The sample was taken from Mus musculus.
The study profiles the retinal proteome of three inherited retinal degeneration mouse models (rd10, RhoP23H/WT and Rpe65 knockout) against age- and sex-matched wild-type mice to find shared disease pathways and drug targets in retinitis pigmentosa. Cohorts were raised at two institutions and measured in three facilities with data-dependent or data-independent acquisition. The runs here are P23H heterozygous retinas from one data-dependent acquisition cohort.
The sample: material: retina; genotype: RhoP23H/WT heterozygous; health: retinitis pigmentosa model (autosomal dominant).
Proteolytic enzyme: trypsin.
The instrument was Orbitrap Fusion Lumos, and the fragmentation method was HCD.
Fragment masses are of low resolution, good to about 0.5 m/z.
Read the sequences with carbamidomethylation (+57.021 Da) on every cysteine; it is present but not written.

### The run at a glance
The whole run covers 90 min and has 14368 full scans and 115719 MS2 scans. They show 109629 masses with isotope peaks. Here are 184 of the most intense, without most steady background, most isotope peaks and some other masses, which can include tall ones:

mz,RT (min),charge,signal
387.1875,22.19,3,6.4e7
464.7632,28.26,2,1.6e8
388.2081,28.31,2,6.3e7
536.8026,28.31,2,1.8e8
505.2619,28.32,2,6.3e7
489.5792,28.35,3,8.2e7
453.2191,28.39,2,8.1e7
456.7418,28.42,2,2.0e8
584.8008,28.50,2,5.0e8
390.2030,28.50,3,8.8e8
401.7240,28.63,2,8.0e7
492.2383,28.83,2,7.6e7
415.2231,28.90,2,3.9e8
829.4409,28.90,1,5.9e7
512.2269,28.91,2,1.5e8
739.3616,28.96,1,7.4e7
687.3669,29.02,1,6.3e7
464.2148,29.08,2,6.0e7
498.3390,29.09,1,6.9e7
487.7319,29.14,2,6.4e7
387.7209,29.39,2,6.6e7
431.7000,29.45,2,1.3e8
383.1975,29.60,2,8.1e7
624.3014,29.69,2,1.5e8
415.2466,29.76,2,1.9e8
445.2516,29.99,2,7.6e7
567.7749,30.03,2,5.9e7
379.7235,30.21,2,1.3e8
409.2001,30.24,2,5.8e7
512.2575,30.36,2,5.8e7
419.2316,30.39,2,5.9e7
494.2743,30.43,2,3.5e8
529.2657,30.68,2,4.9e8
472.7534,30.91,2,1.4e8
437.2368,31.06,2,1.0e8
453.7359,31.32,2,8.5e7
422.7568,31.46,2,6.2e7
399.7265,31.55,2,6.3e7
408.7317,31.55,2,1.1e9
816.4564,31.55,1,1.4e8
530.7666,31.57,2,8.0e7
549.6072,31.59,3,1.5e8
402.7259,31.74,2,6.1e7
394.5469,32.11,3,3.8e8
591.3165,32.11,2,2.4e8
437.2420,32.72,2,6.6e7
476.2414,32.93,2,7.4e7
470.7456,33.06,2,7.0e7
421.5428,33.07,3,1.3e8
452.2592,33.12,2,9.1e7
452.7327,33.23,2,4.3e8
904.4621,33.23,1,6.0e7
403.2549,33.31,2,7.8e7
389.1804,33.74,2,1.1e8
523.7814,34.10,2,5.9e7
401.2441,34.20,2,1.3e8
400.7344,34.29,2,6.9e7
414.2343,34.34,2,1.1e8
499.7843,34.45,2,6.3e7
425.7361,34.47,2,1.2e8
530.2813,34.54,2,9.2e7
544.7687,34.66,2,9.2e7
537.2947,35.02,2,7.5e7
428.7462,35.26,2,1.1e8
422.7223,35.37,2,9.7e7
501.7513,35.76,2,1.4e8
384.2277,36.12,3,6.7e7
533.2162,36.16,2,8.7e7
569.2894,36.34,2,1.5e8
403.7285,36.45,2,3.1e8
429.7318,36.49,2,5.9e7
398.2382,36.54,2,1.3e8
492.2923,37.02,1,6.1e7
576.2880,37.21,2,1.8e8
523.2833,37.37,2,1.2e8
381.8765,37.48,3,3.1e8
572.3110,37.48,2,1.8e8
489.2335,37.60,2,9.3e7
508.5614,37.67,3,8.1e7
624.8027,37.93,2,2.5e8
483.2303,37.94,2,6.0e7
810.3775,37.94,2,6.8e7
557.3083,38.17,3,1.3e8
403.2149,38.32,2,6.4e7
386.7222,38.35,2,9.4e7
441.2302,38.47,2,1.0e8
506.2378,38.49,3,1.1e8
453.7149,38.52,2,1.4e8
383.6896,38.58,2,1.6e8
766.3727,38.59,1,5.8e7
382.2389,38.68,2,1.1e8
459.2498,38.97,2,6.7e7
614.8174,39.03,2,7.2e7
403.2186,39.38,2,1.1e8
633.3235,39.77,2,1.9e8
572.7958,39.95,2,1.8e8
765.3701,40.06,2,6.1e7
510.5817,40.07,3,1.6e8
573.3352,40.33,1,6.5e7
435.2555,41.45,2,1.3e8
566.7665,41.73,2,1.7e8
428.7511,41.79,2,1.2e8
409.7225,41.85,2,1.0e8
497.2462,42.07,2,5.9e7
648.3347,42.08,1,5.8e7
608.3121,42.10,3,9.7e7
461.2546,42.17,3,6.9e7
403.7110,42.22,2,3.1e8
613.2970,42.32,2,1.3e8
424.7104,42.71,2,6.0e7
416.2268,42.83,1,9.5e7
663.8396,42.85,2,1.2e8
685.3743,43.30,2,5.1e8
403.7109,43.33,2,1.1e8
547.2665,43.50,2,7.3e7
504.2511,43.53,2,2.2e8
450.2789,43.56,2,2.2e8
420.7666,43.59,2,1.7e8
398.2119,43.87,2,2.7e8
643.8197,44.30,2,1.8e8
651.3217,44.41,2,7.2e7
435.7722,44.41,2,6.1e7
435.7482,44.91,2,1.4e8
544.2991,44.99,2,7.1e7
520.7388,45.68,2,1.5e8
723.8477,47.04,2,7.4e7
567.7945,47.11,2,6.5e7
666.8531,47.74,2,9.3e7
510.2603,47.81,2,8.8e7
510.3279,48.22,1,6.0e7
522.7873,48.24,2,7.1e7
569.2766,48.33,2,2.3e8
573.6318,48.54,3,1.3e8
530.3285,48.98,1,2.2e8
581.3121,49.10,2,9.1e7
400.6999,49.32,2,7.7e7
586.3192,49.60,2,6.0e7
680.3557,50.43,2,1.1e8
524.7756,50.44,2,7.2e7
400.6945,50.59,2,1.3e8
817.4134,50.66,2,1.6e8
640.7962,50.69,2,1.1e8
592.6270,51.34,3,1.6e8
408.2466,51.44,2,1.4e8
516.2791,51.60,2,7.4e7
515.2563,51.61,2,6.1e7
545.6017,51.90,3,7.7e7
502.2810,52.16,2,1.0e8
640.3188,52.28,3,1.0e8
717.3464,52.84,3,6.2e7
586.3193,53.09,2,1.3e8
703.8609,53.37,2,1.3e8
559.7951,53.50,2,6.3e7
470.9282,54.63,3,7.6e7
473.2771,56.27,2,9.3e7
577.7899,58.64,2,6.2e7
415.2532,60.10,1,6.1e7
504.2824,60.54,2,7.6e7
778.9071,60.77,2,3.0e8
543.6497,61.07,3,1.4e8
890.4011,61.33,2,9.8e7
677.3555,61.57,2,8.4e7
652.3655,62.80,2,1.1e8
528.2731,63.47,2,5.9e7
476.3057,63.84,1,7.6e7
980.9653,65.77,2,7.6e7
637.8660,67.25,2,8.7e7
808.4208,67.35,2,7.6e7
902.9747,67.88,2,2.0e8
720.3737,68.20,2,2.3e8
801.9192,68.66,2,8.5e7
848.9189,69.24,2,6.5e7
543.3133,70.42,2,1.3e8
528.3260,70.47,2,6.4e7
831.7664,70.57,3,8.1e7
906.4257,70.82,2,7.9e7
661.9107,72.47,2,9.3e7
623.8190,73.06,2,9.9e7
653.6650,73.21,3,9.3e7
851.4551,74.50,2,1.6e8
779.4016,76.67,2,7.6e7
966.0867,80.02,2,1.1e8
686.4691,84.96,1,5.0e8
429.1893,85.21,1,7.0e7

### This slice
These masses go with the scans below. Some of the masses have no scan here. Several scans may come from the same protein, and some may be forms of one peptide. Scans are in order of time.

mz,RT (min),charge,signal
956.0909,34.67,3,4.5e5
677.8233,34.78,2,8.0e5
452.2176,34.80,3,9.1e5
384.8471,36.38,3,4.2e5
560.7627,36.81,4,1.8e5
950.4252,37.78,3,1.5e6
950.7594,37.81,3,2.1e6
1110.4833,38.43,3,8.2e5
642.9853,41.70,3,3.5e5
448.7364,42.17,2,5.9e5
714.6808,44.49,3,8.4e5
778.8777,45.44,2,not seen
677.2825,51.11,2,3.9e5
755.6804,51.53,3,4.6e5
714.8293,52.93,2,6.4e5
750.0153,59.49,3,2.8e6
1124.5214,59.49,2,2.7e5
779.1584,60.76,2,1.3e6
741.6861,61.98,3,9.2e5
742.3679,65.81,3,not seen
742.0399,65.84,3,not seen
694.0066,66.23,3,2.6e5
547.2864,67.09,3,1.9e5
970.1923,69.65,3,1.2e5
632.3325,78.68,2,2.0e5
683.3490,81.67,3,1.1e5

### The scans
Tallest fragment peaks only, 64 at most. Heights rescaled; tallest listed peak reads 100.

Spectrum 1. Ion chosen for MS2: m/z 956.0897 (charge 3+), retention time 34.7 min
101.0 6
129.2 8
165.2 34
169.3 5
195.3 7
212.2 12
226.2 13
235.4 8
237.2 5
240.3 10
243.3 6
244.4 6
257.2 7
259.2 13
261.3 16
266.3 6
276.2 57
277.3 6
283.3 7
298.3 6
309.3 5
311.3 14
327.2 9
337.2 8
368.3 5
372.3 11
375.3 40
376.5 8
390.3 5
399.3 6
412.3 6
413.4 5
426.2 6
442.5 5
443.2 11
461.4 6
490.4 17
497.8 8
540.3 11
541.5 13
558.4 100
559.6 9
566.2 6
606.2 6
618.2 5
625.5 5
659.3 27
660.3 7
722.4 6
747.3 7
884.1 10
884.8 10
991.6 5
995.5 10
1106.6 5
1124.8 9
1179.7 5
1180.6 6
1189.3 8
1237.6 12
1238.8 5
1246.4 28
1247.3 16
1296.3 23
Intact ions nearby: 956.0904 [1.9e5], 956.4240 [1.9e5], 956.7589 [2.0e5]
Peptide candidates: {"M(+15.99)QVDQEEPHTEEQQQQPQTPAENK at M+1": 0.25, "M(+15.99)QVDQEEPHTEEQQQ(+0.98)QPQTPAENK": 0.15, "M(+15.99)QVDQEEPHTEEQ(+0.98)QQQPQTPAENK": 0.15, "M(+15.99)QVDQEEPHTEEQQ(+0.98)QQPQTPAENK": 0.15}
Fragment matches (first sequence):
| m/z | ion |
|---|---|
| 129.2 | y1-H2O |
| 243.3 | y2-H2O |
| 259.2 | b2-NH3 |
| 261.3 | y2 |
| 276.2 | b2 |
| 372.3 | y3-H2O |
| 375.3 | b3 |
| 376.5 | b3 isotope |
| 390.3 | y3 |
| 443.2 | y4-H2O or y8 2+ |
| 461.4 | y4 |
| 490.4 | b4 |
| 540.3 | y5-H2O |
| 541.5 | y5-NH3 |
| 558.4 | y5 |
| 559.6 | y5 isotope |
| 618.2 | b5 |
| 659.3 | y6 |
| 660.3 | y6 isotope |
| 747.3 | b6 |
| 884.8 | y8 |
| 991.6 | b16 2+ |
| 995.5 | y17 2+ or y9-NH3 |
| 1124.8 | y19 2+ |
| 1179.7 | y20-H2O 2+ |
| 1246.4 | y21 2+ |

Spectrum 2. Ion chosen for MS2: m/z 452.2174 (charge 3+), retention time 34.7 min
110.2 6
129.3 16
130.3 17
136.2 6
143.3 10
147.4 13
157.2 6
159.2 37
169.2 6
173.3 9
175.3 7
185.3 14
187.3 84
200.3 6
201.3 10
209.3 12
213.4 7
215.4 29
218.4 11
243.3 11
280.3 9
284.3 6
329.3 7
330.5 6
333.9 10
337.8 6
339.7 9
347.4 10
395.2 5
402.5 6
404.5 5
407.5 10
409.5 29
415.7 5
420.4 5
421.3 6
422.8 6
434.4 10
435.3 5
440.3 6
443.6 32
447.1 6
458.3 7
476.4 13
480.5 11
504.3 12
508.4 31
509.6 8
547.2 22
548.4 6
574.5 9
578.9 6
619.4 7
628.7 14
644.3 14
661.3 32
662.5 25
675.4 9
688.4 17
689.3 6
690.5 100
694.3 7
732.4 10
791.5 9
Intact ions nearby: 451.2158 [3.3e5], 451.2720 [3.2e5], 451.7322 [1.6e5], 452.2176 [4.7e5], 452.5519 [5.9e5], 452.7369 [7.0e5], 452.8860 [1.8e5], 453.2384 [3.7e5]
Peptide candidates: {"AHAEVWNAEEAK": 0.99}
Fragment matches:
| m/z | ion |
|---|---|
| 110.2 | imm. H |
| 129.3 | y1-H2O |
| 130.3 | y1-NH3 |
| 147.4 | y1 |
| 159.2 | imm. W |
| 200.3 | y2-H2O |
| 201.3 | y2-NH3 |
| 209.3 | b2 |
| 218.4 | y2 |
| 280.3 | b3 |
| 329.3 | y3-H2O |
| 347.4 | y3 |
| 409.5 | b4 |
| 440.3 | b8 2+ |
| 458.3 | y4-H2O |
| 476.4 | y4 |
| 508.4 | b5 |
| 547.2 | y5 |
| 548.4 | y5 isotope |
| 661.3 | y6 |

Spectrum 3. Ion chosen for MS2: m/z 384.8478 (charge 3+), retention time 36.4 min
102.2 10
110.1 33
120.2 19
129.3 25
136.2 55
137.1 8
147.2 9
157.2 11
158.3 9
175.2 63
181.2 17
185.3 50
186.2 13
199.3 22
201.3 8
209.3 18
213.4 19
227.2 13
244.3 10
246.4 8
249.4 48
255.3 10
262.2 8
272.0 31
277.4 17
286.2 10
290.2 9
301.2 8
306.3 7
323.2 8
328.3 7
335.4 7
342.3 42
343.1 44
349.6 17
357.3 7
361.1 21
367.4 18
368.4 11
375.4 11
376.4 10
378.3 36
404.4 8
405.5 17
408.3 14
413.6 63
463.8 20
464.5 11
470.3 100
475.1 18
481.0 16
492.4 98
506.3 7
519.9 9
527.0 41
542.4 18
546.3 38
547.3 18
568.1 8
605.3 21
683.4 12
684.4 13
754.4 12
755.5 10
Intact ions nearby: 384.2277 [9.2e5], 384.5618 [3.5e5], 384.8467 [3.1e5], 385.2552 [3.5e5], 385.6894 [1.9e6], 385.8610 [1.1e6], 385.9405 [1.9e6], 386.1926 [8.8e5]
Peptide candidates: none found

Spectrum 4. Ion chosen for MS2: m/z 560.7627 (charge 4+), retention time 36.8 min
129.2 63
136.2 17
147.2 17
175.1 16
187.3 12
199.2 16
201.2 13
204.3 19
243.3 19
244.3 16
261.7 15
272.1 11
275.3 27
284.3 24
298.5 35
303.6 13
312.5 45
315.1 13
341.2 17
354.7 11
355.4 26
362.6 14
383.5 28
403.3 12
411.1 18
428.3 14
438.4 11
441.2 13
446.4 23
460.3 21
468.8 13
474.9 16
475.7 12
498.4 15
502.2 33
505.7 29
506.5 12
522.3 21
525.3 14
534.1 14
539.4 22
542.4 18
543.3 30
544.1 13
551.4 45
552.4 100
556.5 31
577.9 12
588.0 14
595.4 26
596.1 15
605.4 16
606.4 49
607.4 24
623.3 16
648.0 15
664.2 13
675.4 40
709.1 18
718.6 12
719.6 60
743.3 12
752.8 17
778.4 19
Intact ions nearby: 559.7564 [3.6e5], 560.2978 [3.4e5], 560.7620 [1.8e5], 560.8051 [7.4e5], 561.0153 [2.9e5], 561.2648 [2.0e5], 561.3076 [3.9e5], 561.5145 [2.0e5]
Peptide candidates: {"RHEVTICNYEASANPADHR": 0.90}
Fragment matches:
| m/z | ion |
|---|---|
| 129.2 | a1 |
| 136.2 | imm. Y |
| 175.1 | y1 |
| 261.7 | b4 2+ |
| 298.5 | y5 2+ |
| 312.5 | b5 2+ or y2 |
| 498.4 | y4 |
| 522.3 | b4 |
| 556.5 | precursor-H2O 4+ |
| 595.4 | y5 |
| 605.4 | b5-H2O or b16 3+ |
| 623.3 | b5 |

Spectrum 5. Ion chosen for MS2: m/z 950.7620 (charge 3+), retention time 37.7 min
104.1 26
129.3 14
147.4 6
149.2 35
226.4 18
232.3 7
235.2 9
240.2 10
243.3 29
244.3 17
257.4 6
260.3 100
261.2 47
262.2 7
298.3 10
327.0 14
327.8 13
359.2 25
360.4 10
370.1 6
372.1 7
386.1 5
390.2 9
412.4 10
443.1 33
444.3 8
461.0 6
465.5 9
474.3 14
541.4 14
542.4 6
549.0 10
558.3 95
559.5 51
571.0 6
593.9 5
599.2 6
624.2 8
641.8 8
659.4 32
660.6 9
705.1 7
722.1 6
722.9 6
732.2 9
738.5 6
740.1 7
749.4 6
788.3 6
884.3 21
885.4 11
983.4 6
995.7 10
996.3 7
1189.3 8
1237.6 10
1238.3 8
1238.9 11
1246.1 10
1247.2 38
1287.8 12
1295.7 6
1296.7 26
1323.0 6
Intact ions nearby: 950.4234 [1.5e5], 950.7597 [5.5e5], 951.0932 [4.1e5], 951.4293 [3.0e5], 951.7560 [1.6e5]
Peptide candidates: {"MQVDQEEPHTEEQQQQPQTPAENK at M+1": 0.85}
Fragment matches:
| m/z | ion |
|---|---|
| 104.1 | imm. M |
| 129.3 | y1-H2O |
| 232.3 | a2 |
| 243.3 | y2-H2O or b2-NH3 |
| 260.3 | b2 |
| 261.2 | y2 |
| 359.2 | b3 |
| 390.2 | y3 |
| 474.3 | b4 |
| 541.4 | y5-NH3 |
| 542.4 | y5-NH3 isotope |
| 558.3 | y5 |
| 571.0 | y10 2+ |
| 659.4 | y6 |
| 660.6 | y6 isotope |
| 983.4 | b16 2+ |
| 995.7 | y17 2+ |
| 1246.1 | y21 2+ |
| 1296.7 | a11 |

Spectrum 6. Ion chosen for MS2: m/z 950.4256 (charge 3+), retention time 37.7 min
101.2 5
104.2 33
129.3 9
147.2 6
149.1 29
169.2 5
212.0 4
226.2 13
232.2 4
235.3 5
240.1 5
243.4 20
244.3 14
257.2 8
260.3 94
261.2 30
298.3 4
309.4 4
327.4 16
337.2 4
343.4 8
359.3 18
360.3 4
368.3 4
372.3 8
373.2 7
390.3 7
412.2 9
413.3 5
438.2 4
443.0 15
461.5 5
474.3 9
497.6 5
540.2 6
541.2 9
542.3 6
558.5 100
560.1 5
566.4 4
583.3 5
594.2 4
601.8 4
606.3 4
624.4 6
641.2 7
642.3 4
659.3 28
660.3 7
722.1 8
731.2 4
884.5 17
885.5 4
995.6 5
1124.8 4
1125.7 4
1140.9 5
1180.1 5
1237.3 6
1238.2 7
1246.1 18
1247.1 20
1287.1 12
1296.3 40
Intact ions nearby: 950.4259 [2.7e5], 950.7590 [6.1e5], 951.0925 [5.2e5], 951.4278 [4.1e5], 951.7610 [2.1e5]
Peptide candidates: {"MQVDQEEPHTEEQQQQPQTPAENK": 0.99}
Fragment matches:
| m/z | ion |
|---|---|
| 104.2 | imm. M |
| 129.3 | y1-H2O |
| 147.2 | y1 |
| 232.2 | a2 |
| 243.4 | y2-H2O or b2-NH3 |
| 260.3 | b2 |
| 359.3 | b3 |
| 360.3 | b3 isotope |
| 372.3 | y3-H2O |
| 390.3 | y3 |
| 443.0 | y8 2+ |
| 474.3 | b4 |
| 541.2 | y5-NH3 |
| 558.5 | y5 |
| 659.3 | y6 |
| 660.3 | y6 isotope |
| 731.2 | b6 |
| 884.5 | y8 |
| 885.5 | y8 isotope |
| 1124.8 | y19 2+ |
| 1246.1 | y21 2+ |

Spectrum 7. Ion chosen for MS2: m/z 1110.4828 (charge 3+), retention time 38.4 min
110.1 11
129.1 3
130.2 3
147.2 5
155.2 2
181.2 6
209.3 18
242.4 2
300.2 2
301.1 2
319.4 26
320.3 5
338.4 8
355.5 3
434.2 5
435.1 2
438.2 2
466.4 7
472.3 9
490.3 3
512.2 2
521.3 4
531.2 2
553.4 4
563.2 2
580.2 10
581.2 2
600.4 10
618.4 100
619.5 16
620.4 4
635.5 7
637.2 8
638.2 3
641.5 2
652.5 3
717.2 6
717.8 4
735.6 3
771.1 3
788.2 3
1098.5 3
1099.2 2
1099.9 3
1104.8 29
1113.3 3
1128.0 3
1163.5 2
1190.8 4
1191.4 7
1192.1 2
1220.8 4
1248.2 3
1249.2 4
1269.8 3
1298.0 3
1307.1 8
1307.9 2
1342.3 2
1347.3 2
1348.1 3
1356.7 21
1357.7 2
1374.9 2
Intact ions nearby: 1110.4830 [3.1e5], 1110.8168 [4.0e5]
Peptide candidates: {"HAEQN(+0.98)GPVDGQGDNPGSQAAEHGADTAVPSDGDK": 0.65, "HAEQNGPVDGQ(+0.98)GDNPGSQAAEHGADTAVPSDGDK": 0.10, "HAEQNGPVDGQGDNPGSQ(+0.98)AAEHGADTAVPSDGDK": 0.10, "HAEQNGPVDGQGDN(+0.98)PGSQAAEHGADTAVPSDGDK": 0.05}
The fragments leave the site open.
Fragment matches (first sequence):
| m/z | ion |
|---|---|
| 110.1 | imm. H |
| 129.1 | y1-H2O |
| 147.2 | y1 |
| 181.2 | a2 |
| 209.3 | b2 |
| 319.4 | y3 |
| 338.4 | b3 |
| 434.2 | y4 |
| 466.4 | b4 |
| 521.3 | y5 |
| 563.2 | b5-H2O |
| 580.2 | y18-H2O 3+ |
| 600.4 | y6-H2O |
| 618.4 | y6 |
| 619.5 | y6 isotope |
| 635.5 | y13 2+ |
| 771.1 | y16 2+ |
| 1098.5 | y23 2+ |
| 1104.8 | precursor-H2O 3+ |
| 1128.0 | b23 2+ |
| 1269.8 | y13 |
| 1307.1 | b27 2+ |
| 1356.7 | b28 2+ |

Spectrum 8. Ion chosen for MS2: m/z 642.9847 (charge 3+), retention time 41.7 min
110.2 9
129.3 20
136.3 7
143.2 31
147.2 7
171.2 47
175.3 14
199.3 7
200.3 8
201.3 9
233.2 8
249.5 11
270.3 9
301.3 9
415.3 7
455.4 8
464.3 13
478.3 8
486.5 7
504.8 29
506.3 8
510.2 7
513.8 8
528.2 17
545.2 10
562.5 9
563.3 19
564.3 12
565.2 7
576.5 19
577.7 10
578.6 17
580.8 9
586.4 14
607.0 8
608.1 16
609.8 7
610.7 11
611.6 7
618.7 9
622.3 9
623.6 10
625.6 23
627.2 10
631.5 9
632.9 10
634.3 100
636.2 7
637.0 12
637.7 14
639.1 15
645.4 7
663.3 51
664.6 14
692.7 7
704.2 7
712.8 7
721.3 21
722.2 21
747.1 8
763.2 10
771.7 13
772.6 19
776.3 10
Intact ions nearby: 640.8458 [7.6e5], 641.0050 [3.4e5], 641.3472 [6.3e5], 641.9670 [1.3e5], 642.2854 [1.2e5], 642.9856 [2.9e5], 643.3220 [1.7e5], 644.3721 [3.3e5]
Peptide candidates: {"VAVDTGTQHNQISAGCLR": 0.99}
Fragment matches:
| m/z | ion |
|---|---|
| 110.2 | imm. H |
| 143.2 | a2 |
| 171.2 | b2 |
| 175.3 | y1 |
| 270.3 | b3 or y2-H2O |
| 455.4 | b9 2+ |
| 486.5 | b5 |
| 510.2 | y9 2+ |
| 576.5 | y5 or b11 2+ |
| 578.6 | y10 2+ |
| 632.9 | b12 2+ |
| 645.4 | y6-H2O |
| 663.3 | y6 |
| 721.3 | y13 2+ |
| 776.3 | y7 |

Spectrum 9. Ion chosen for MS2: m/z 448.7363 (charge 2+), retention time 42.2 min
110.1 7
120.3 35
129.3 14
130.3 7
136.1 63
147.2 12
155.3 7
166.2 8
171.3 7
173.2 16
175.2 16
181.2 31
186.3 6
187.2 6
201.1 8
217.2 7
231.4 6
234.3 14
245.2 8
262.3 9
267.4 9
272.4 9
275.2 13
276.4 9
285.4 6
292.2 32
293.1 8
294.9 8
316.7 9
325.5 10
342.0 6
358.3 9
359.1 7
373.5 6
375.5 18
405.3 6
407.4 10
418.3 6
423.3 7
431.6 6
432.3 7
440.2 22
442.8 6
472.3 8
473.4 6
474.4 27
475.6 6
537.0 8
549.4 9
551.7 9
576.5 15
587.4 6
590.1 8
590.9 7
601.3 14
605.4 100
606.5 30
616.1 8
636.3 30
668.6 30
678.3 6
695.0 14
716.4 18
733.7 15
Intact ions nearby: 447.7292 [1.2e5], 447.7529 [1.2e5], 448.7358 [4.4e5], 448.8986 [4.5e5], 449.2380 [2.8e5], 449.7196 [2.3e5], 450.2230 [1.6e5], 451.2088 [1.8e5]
Peptide candidates: {"YQMVISR": 0.99}
Fragment matches:
| m/z | ion |
|---|---|
| 175.2 | y1 |
| 245.2 | y2-NH3 |
| 262.3 | y2 |
| 275.2 | b2-NH3 |
| 292.2 | b2 |
| 358.3 | y3-NH3 or y6-H2O 2+ |
| 375.5 | y3 |
| 405.3 | b3-H2O |
| 423.3 | b3 |
| 474.4 | y4 |
| 475.6 | y4 isotope |
| 587.4 | y5-H2O |
| 605.4 | y5 |
| 606.5 | y5 isotope |
| 733.7 | y6 |

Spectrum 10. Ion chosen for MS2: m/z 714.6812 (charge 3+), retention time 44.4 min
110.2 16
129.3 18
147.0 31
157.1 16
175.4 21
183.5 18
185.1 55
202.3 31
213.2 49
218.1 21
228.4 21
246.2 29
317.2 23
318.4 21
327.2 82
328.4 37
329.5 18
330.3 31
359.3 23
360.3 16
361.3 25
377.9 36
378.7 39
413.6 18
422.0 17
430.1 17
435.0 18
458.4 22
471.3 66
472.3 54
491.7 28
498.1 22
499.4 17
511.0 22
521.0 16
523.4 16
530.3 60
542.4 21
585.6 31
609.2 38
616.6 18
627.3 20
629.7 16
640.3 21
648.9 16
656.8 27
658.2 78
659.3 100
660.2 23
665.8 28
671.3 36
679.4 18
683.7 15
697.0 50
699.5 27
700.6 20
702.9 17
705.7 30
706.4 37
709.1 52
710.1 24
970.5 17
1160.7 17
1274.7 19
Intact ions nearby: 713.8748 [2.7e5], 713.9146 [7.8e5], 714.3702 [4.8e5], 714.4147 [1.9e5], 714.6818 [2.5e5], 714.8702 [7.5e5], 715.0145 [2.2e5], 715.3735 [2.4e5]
Peptide candidates: {"RPEFQPLLTESESEHGER at M+1": 0.85}
Fragment matches:
| m/z | ion |
|---|---|
| 110.2 | imm. H |
| 157.1 | y1-H2O |
| 361.3 | y3 |
| 378.7 | b6 2+ |
| 435.0 | b7 2+ |
| 491.7 | b8 2+ |
| 498.1 | y4 |
| 530.3 | b4 or y9 2+ |
| 627.3 | y5 |
| 640.3 | b5-H2O |
| 658.2 | b5 |
| 1160.7 | y10 |

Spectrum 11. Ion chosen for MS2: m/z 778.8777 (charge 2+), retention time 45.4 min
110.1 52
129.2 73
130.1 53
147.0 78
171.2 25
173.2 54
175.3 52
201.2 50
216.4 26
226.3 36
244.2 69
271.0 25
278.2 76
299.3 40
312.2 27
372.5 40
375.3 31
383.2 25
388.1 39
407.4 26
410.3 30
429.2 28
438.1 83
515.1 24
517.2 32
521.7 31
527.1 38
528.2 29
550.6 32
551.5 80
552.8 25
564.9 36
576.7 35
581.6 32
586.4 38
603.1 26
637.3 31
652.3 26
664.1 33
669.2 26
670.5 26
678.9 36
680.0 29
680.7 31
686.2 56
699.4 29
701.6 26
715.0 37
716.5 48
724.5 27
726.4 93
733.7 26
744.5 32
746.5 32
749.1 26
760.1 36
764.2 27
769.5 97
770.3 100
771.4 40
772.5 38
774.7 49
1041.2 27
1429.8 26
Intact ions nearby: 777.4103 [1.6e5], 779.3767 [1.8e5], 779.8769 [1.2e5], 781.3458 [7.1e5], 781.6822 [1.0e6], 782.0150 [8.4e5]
Peptide candidates: {"KGIEGTYQELCMK": 0.99}
Fragment matches:
| m/z | ion |
|---|---|
| 129.2 | y1-H2O |
| 147.0 | y1 |
| 278.2 | y2 |
| 299.3 | b3 |
| 410.3 | b4-H2O |
| 438.1 | y3 |
| 551.5 | y4 |
| 586.4 | b6 |
| 715.0 | y12 2+ |
| 770.3 | precursor-H2O 2+ |

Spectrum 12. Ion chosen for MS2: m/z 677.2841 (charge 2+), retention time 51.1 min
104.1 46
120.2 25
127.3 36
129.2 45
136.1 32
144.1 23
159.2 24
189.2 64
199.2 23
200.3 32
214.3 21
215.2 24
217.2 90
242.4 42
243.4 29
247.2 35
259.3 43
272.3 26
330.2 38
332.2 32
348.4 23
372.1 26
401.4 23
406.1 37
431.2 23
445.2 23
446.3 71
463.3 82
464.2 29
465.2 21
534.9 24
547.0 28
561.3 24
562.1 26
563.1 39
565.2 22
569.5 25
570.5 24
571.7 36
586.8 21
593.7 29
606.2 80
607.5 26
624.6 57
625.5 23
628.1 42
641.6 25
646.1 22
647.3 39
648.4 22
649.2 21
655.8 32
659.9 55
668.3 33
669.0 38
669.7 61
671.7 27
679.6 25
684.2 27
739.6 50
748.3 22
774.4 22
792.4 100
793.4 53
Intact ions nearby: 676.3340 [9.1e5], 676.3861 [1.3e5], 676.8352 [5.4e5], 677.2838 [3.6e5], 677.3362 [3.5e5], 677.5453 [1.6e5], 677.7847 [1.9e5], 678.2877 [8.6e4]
Peptide candidates: {"DTMDVWCNGQK": 0.99}
Fragment matches:
| m/z | ion |
|---|---|
| 104.1 | imm. M |
| 159.2 | imm. W |
| 189.2 | a2 |
| 199.2 | b2-H2O |
| 217.2 | b2 |
| 330.2 | b3-H2O |
| 332.2 | y3 |
| 445.2 | b4-H2O |
| 446.3 | y4 |
| 463.3 | b4 |
| 464.2 | b4 isotope |
| 562.1 | b5 |
| 569.5 | y9 2+ |
| 606.2 | y5 |
| 668.3 | precursor-H2O 2+ |
| 748.3 | b6 |
| 792.4 | y6 |
| 793.4 | y6 isotope |

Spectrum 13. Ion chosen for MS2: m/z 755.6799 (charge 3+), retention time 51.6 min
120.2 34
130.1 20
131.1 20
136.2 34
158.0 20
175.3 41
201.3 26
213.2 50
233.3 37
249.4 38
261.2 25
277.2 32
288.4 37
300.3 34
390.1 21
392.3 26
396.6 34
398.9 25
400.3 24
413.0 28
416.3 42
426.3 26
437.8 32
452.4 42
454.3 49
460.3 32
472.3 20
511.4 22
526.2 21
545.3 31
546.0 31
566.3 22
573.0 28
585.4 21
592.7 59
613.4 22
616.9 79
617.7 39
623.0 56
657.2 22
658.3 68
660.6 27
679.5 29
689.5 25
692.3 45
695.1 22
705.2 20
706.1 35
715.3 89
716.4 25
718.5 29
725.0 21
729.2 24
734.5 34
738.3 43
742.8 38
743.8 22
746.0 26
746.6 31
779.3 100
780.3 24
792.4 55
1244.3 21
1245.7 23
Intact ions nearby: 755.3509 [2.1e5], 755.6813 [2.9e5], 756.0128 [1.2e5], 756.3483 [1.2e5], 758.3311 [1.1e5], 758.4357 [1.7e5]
Peptide candidates: {"IFCCHGGLSPDLQSM(+15.99)EQIR at M+1": 0.90}
Fragment matches:
| m/z | ion |
|---|---|
| 120.2 | imm. F |
| 175.3 | y1 |
| 233.3 | a2 |
| 261.2 | b2 |
| 288.4 | y2 |
| 416.3 | y3 |
| 454.3 | y7 2+ |
| 545.3 | y4 |
| 616.9 | y10 2+ |
| 623.0 | b11 2+ |
| 660.6 | y11 2+ |
| 679.5 | b12 2+ |
| 692.3 | y5 |
| 718.5 | b5 |
| 779.3 | y6 |
| 780.3 | y6 isotope |

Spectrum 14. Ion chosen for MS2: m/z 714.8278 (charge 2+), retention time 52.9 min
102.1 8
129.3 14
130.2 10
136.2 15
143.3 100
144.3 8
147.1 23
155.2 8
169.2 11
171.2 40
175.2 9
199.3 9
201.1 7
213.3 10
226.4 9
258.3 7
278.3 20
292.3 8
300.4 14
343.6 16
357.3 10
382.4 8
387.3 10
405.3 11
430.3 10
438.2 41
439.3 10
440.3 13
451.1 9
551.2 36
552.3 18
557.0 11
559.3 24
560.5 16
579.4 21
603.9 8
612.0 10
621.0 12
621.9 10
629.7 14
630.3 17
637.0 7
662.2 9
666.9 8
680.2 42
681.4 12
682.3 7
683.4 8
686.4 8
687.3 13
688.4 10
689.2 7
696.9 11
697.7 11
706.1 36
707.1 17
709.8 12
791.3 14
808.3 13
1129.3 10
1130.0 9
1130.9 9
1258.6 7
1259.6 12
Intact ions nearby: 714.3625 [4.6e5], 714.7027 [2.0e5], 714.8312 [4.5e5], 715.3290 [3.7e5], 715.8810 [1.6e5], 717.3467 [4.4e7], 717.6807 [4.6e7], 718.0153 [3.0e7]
Relative to scan 11, this peptide measures about 128.10 Da lighter. Shared peaks include that scan's y1, y2, y3 and y4. Shifted by that mass: scan 11's b3 to 171.2 (b2 here).
Peptide candidates: {"GIEGTYQELCMK": 0.99}
Fragment matches:
| m/z | ion |
|---|---|
| 136.2 | imm. Y |
| 143.3 | a2 |
| 147.1 | y1 |
| 171.2 | b2 |
| 278.3 | y2 |
| 300.4 | b3 |
| 357.3 | b4 |
| 430.3 | a5 |
| 438.2 | y3 |
| 439.3 | y3 isotope |
| 440.3 | b5-H2O |
| 551.2 | y4 |
| 662.2 | y5-H2O |
| 680.2 | y5 |
| 681.4 | y5 isotope |
| 686.4 | y11 2+ |
| 706.1 | precursor-H2O 2+ |
| 791.3 | y6-NH3 |
| 808.3 | y6 |
| 1129.3 | y9 |
| 1258.6 | y10 |

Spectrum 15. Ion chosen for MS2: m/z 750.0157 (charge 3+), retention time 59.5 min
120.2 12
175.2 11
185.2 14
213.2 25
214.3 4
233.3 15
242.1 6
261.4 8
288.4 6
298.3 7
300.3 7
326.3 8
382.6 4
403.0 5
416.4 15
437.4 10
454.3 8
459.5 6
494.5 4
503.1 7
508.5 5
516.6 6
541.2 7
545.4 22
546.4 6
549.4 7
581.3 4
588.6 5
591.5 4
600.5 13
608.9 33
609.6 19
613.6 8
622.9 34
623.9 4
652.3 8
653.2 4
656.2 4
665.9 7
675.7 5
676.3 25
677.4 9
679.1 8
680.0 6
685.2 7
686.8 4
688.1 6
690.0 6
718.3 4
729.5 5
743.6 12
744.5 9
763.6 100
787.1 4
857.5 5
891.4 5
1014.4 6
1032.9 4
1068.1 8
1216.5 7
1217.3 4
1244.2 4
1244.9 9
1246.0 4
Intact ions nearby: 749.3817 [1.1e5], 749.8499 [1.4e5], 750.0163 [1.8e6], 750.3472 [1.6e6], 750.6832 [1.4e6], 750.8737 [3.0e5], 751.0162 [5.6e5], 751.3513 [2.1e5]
Peptide candidates: {"IFCCHGGLSPDLQSMEQIR": 0.99}
Fragment matches:
| m/z | ion |
|---|---|
| 120.2 | imm. F |
| 175.2 | y1 |
| 233.3 | a2 |
| 261.4 | b2 |
| 288.4 | y2 |
| 416.4 | y3 |
| 545.4 | y4 |
| 546.4 | y4 isotope |
| 581.3 | b4 |
| 608.9 | y10 2+ |
| 622.9 | b11 2+ |
| 676.3 | y5 |
| 677.4 | y5 isotope |
| 718.3 | b5 |
| 743.6 | b13 2+ |
| 763.6 | y6 |
| 787.1 | b14 2+ |
| 1068.1 | y18 2+ |

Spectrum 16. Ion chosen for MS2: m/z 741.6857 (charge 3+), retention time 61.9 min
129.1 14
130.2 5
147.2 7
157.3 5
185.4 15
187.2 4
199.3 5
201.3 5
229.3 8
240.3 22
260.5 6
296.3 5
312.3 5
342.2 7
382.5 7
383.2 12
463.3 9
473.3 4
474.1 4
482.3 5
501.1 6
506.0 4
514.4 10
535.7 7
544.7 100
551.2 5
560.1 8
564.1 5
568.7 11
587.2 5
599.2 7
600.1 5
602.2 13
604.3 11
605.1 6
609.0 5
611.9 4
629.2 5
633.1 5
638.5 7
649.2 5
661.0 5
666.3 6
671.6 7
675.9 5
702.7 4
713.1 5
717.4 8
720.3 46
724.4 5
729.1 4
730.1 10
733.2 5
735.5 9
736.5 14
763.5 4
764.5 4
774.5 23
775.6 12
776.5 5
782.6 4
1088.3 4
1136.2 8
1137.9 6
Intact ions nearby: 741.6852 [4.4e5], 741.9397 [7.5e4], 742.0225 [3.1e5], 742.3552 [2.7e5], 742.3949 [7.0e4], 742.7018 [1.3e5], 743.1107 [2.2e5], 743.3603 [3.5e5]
Peptide candidates: {"EKPSYDTEADPSEGLMNVLK": 0.99}
Fragment matches:
| m/z | ion |
|---|---|
| 129.1 | y1-H2O |
| 147.2 | y1 |
| 342.2 | y3-NH3 |
| 473.3 | y4 |
| 544.7 | y10 2+ |
| 568.7 | b10 2+ |
| 602.2 | y11 2+ |
| 604.3 | y5 |
| 717.4 | y6 |
| 720.3 | b6 |
| 774.5 | y7 |
| 775.6 | y7 isotope |
| 1136.2 | b10 |

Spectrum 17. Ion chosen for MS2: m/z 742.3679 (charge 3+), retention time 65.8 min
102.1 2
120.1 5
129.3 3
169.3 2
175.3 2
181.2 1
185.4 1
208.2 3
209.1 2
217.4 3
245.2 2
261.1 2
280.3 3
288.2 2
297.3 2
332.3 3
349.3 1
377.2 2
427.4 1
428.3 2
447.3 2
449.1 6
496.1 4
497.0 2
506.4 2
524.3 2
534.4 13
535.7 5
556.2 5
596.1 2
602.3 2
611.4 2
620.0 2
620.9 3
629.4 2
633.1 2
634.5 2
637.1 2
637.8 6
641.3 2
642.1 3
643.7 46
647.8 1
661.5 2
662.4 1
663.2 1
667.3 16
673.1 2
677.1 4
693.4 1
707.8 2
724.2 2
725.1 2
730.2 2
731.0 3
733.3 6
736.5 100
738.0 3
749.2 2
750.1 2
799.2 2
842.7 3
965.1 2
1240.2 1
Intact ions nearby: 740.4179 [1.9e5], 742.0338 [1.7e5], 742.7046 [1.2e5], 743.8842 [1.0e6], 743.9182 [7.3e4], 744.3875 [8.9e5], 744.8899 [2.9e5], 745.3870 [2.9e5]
Peptide candidates: {"QPAPFSDEIEVDFSKPYVR at M+1": 0.85}
Fragment matches:
| m/z | ion |
|---|---|
| 120.1 | imm. F |
| 175.3 | y1 |
| 208.2 | b2-H2O |
| 297.3 | b3 |
| 377.2 | b4-NH3 |
| 506.4 | y8 2+ |
| 534.4 | y4 |
| 643.7 | y16 3+ |
| 667.3 | y17 3+ |
| 677.1 | y11 2+ |
| 736.5 | precursor-H2O 3+ |
| 799.2 | y13 2+ |
| 842.7 | y14 2+ |

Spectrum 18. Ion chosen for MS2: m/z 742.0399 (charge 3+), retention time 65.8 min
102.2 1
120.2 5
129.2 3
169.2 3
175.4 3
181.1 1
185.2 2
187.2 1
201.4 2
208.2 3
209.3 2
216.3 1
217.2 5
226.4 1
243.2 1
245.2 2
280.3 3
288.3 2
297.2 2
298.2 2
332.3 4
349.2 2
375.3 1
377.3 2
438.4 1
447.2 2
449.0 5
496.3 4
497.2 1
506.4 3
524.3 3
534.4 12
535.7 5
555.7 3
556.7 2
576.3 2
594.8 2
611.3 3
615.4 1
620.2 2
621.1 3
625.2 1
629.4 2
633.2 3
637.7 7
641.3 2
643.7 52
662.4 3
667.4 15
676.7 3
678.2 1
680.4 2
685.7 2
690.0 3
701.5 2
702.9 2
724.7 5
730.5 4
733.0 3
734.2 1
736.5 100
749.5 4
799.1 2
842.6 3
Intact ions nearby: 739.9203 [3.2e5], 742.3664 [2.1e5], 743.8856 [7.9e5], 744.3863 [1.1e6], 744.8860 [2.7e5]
Peptide candidates: {"QPAPFSDEIEVDFSKPYVR": 0.99}
Fragment matches:
| m/z | ion |
|---|---|
| 120.2 | imm. F |
| 175.4 | y1 |
| 208.2 | b2-H2O |
| 280.3 | b3-NH3 |
| 506.4 | y8 2+ |
| 524.3 | b5-NH3 |
| 534.4 | y4 |
| 643.7 | y16 3+ |
| 662.4 | y5 |
| 667.4 | y17 3+ |
| 749.5 | y6 |
| 842.6 | y14 2+ |

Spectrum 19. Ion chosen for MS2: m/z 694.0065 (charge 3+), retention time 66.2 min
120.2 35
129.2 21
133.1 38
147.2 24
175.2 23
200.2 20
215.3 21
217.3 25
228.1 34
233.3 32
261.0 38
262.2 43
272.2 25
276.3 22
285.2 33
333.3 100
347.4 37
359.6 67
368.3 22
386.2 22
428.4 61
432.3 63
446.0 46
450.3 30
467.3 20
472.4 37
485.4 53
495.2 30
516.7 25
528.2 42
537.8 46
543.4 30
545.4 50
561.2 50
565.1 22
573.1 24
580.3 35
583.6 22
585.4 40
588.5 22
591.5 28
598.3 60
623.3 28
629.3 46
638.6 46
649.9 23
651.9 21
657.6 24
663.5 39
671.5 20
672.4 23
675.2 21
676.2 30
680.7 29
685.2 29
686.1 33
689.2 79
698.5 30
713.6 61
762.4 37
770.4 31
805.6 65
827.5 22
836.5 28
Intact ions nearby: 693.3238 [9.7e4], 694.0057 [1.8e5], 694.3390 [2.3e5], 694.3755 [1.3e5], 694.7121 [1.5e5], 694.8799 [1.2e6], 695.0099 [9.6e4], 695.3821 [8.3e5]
Peptide candidates: {"FHTVIDGECSEIFLVADK": 0.99}
Fragment matches:
| m/z | ion |
|---|---|
| 120.2 | imm. F |
| 129.2 | y1-H2O |
| 147.2 | y1 |
| 262.2 | y2 |
| 285.2 | b2 |
| 333.3 | y3 |
| 368.3 | b3-H2O |
| 386.2 | b3 |
| 432.3 | y4 |
| 450.3 | b8 2+ |
| 485.4 | b4 |
| 545.4 | y5 |
| 591.5 | y10 2+ |
| 638.6 | b11 2+ |
| 713.6 | b6 |
| 770.4 | b7 |
| 805.6 | y7 |

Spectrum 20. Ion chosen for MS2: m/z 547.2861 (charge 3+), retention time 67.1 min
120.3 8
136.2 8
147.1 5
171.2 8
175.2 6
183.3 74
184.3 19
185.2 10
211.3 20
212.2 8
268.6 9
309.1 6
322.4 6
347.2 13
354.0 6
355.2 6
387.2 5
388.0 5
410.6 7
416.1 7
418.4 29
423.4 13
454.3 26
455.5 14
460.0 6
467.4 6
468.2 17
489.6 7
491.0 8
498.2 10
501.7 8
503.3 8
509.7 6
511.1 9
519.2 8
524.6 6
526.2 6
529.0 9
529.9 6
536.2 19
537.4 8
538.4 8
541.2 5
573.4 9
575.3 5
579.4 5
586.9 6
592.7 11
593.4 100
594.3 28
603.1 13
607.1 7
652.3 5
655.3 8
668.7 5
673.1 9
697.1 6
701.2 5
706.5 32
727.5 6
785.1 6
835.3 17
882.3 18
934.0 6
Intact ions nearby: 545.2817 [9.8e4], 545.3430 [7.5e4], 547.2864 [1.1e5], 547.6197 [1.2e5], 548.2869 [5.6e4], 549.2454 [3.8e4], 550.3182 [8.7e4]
Peptide candidates: {"YGRDDLDVIGLTFR": 0.99}
Fragment matches:
| m/z | ion |
|---|---|
| 120.3 | imm. F |
| 175.2 | y1 |
| 322.4 | y2 |
| 418.4 | b7 2+ |
| 423.4 | y3 |
| 468.2 | b8 2+ or y12-H2O 3+ |
| 536.2 | y4 |
| 593.4 | y5 |
| 594.3 | y5 isotope |
| 706.5 | y6 |
| 835.3 | b7 |

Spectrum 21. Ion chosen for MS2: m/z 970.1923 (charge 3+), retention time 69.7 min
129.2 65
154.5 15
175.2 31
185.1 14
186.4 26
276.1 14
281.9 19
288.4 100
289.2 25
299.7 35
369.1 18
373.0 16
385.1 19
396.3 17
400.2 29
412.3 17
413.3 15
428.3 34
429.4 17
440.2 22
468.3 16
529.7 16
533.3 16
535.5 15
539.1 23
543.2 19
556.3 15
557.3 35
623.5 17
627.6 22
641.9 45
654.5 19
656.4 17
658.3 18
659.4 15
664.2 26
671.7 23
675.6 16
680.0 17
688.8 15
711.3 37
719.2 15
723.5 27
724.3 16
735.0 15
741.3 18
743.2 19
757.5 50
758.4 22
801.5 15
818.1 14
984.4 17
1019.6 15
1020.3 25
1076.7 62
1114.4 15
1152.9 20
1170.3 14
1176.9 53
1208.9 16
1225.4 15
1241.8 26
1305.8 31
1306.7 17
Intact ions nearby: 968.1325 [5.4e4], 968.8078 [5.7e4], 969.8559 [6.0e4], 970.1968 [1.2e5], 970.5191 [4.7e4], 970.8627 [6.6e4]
Peptide candidates: {"LGKEETVLATVQALQTASHLSQQADLR at M+1": 0.20, "LGKEETVLATVQALQTASHLSQQ(+0.98)ADLR": 0.15, "LGKEETVLATVQALQTASHLSQ(+0.98)QADLR": 0.15, "LGKEETVLATVQ(+0.98)ALQTASHLSQQADLR": 0.05}
Fragment matches (first sequence):
| m/z | ion |
|---|---|
| 175.2 | y1 |
| 288.4 | y2 |
| 428.3 | b4 |
| 557.3 | b5 |
| 656.4 | y18 3+ |
| 658.3 | b6 |
| 757.5 | b7 |
| 758.4 | b7 isotope |
| 984.4 | y18 2+ |
| 1019.6 | y19 2+ |
| 1208.9 | b23-H2O 2+ |
| 1241.8 | a12 |

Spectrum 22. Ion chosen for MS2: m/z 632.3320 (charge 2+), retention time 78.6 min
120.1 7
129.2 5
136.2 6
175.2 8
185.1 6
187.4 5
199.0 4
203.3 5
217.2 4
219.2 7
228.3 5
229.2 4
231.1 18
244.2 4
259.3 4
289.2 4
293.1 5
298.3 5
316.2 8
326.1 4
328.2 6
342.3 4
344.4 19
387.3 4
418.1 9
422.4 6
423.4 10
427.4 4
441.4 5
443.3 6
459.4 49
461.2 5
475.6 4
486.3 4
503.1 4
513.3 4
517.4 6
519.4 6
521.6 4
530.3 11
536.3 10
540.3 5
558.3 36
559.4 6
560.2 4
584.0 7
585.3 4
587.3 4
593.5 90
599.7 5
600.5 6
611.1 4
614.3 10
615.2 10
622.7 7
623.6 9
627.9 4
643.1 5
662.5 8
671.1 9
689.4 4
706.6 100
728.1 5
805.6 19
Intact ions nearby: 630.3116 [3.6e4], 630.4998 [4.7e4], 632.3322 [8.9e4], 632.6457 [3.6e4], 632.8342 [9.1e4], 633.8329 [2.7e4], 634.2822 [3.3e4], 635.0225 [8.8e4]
Relative to scan 20, this peptide measures about 376.19 Da lighter. Recurring here: scan 20's y1, y3, y4, y5 and y6. Shifted by that mass: that scan's b7 to 459.4 (b4 here).
Peptide candidates: {"DDLDVIGLTFR": 0.99}
Fragment matches:
| m/z | ion |
|---|---|
| 120.1 | imm. F |
| 175.2 | y1 |
| 231.1 | b2 |
| 316.2 | a3 |
| 344.4 | b3 |
| 423.4 | y3 |
| 441.4 | b4-H2O |
| 459.4 | b4 |
| 519.4 | y4-NH3 |
| 530.3 | a5 |
| 536.3 | y4 |
| 540.3 | b5-H2O |
| 558.3 | b5 |
| 559.4 | b5 isotope |
| 593.5 | y5 |
| 623.6 | precursor-H2O 2+ |
| 706.6 | y6 |
| 805.6 | y7 |

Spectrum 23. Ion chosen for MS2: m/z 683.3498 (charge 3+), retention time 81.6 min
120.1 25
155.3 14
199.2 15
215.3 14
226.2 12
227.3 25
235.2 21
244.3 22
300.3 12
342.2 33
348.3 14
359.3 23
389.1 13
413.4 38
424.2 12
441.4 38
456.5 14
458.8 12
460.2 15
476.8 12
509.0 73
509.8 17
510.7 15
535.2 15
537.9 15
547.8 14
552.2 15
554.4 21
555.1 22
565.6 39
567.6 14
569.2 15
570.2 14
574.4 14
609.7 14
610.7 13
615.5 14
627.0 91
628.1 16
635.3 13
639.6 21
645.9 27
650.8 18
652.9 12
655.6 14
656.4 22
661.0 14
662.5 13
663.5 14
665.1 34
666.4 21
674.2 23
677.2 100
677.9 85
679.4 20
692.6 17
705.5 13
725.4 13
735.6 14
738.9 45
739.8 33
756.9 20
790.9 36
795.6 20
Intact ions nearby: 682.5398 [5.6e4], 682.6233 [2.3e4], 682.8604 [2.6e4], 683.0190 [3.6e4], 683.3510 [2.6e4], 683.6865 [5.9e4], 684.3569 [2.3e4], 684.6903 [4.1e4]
Peptide candidates: {"QDDVLISFLPLAHM(+15.99)FER at M+1": 0.98}
Fragment matches:
| m/z | ion |
|---|---|
| 120.1 | imm. F |
| 509.0 | y8 2+ |
| 565.6 | y9 2+ |
| 666.4 | b6-H2O |
| 677.2 | precursor-H2O 3+ |
| 725.4 | b13 2+ |
| 738.9 | y12 2+ |
| 795.6 | y13 2+ |

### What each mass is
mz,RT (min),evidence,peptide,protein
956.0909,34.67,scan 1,M(+15.99)QVDQEEPHTEEQQQQPQTPAENK at M+1 (only a guess),"Hspa4, if the peptide is right"
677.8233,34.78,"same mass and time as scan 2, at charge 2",AHAEVWNAEEAK,Aipl1
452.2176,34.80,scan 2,AHAEVWNAEEAK,Aipl1
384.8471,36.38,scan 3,unlabelled,-
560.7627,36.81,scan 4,RHEVTICNYEASANPADHR,-
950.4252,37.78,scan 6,MQVDQEEPHTEEQQQQPQTPAENK,Hspa4
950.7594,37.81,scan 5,MQVDQEEPHTEEQQQQPQTPAENK at M+1,Hspa4
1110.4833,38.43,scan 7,HAEQN(+0.98)GPVDGQGDNPGSQAAEHGADTAVPSDGDK (site uncertain),Hspa4
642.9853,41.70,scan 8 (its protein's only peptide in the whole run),VAVDTGTQHNQISAGCLR,Nrip2 (rests on one peptide)
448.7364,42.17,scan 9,YQMVISR,Epm2aip1
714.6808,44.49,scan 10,RPEFQPLLTESESEHGER at M+1,Epm2aip1
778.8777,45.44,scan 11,KGIEGTYQELCMK,Acsl6
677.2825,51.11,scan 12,DTMDVWCNGQK,Faim
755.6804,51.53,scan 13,IFCCHGGLSPDLQSM(+15.99)EQIR at M+1,Ppp1cb (or a close relative)
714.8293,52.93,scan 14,GIEGTYQELCMK,Acsl6
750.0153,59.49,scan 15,IFCCHGGLSPDLQSMEQIR,Ppp1cb (or a close relative)
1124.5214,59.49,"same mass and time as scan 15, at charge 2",IFCCHGGLSPDLQSMEQIR,Ppp1cb (or a close relative)
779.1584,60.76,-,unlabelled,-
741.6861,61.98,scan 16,EKPSYDTEADPSEGLMNVLK,Cacybp
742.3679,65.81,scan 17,QPAPFSDEIEVDFSKPYVR at M+1,Pcyt1a
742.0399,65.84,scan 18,QPAPFSDEIEVDFSKPYVR,Pcyt1a
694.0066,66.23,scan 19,FHTVIDGECSEIFLVADK,Mup4
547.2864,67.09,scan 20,YGRDDLDVIGLTFR,Arr3
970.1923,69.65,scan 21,LGKEETVLATVQALQTASHLSQQADLR at M+1 (only a guess),"Rpn2, if the peptide is right"
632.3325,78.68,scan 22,DDLDVIGLTFR,Arr3
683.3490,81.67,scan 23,QDDVLISFLPLAHM(+15.99)FER at M+1,Acsl6

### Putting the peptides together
- Scans 5, 6 and 7: 2 peptides of Heat shock 70 kDa protein 4 (Hspa4, Q61316). These scans cover residues 522-545 and 800-833 of its 841 residues. Scan 1 may belong here too.
- Scans 9 and 10: 2 peptides of EPM2A-interacting protein 1 (Epm2aip1, Q8VEH5). These scans cover residues 316-333 and 461-467 of its 606 residues.
- Scans 11, 14 and 23: 3 peptides of Long-chain-fatty-acid--CoA ligase 6 (Acsl6, Q91WC3). These scans cover residues 312-328 and 615-627 of its 697 residues.
- Scans 20 and 22: 2 peptides of Arrestin-C (Arr3, Q9EQP6). These scans cover residues 59-72 of its 381 residues.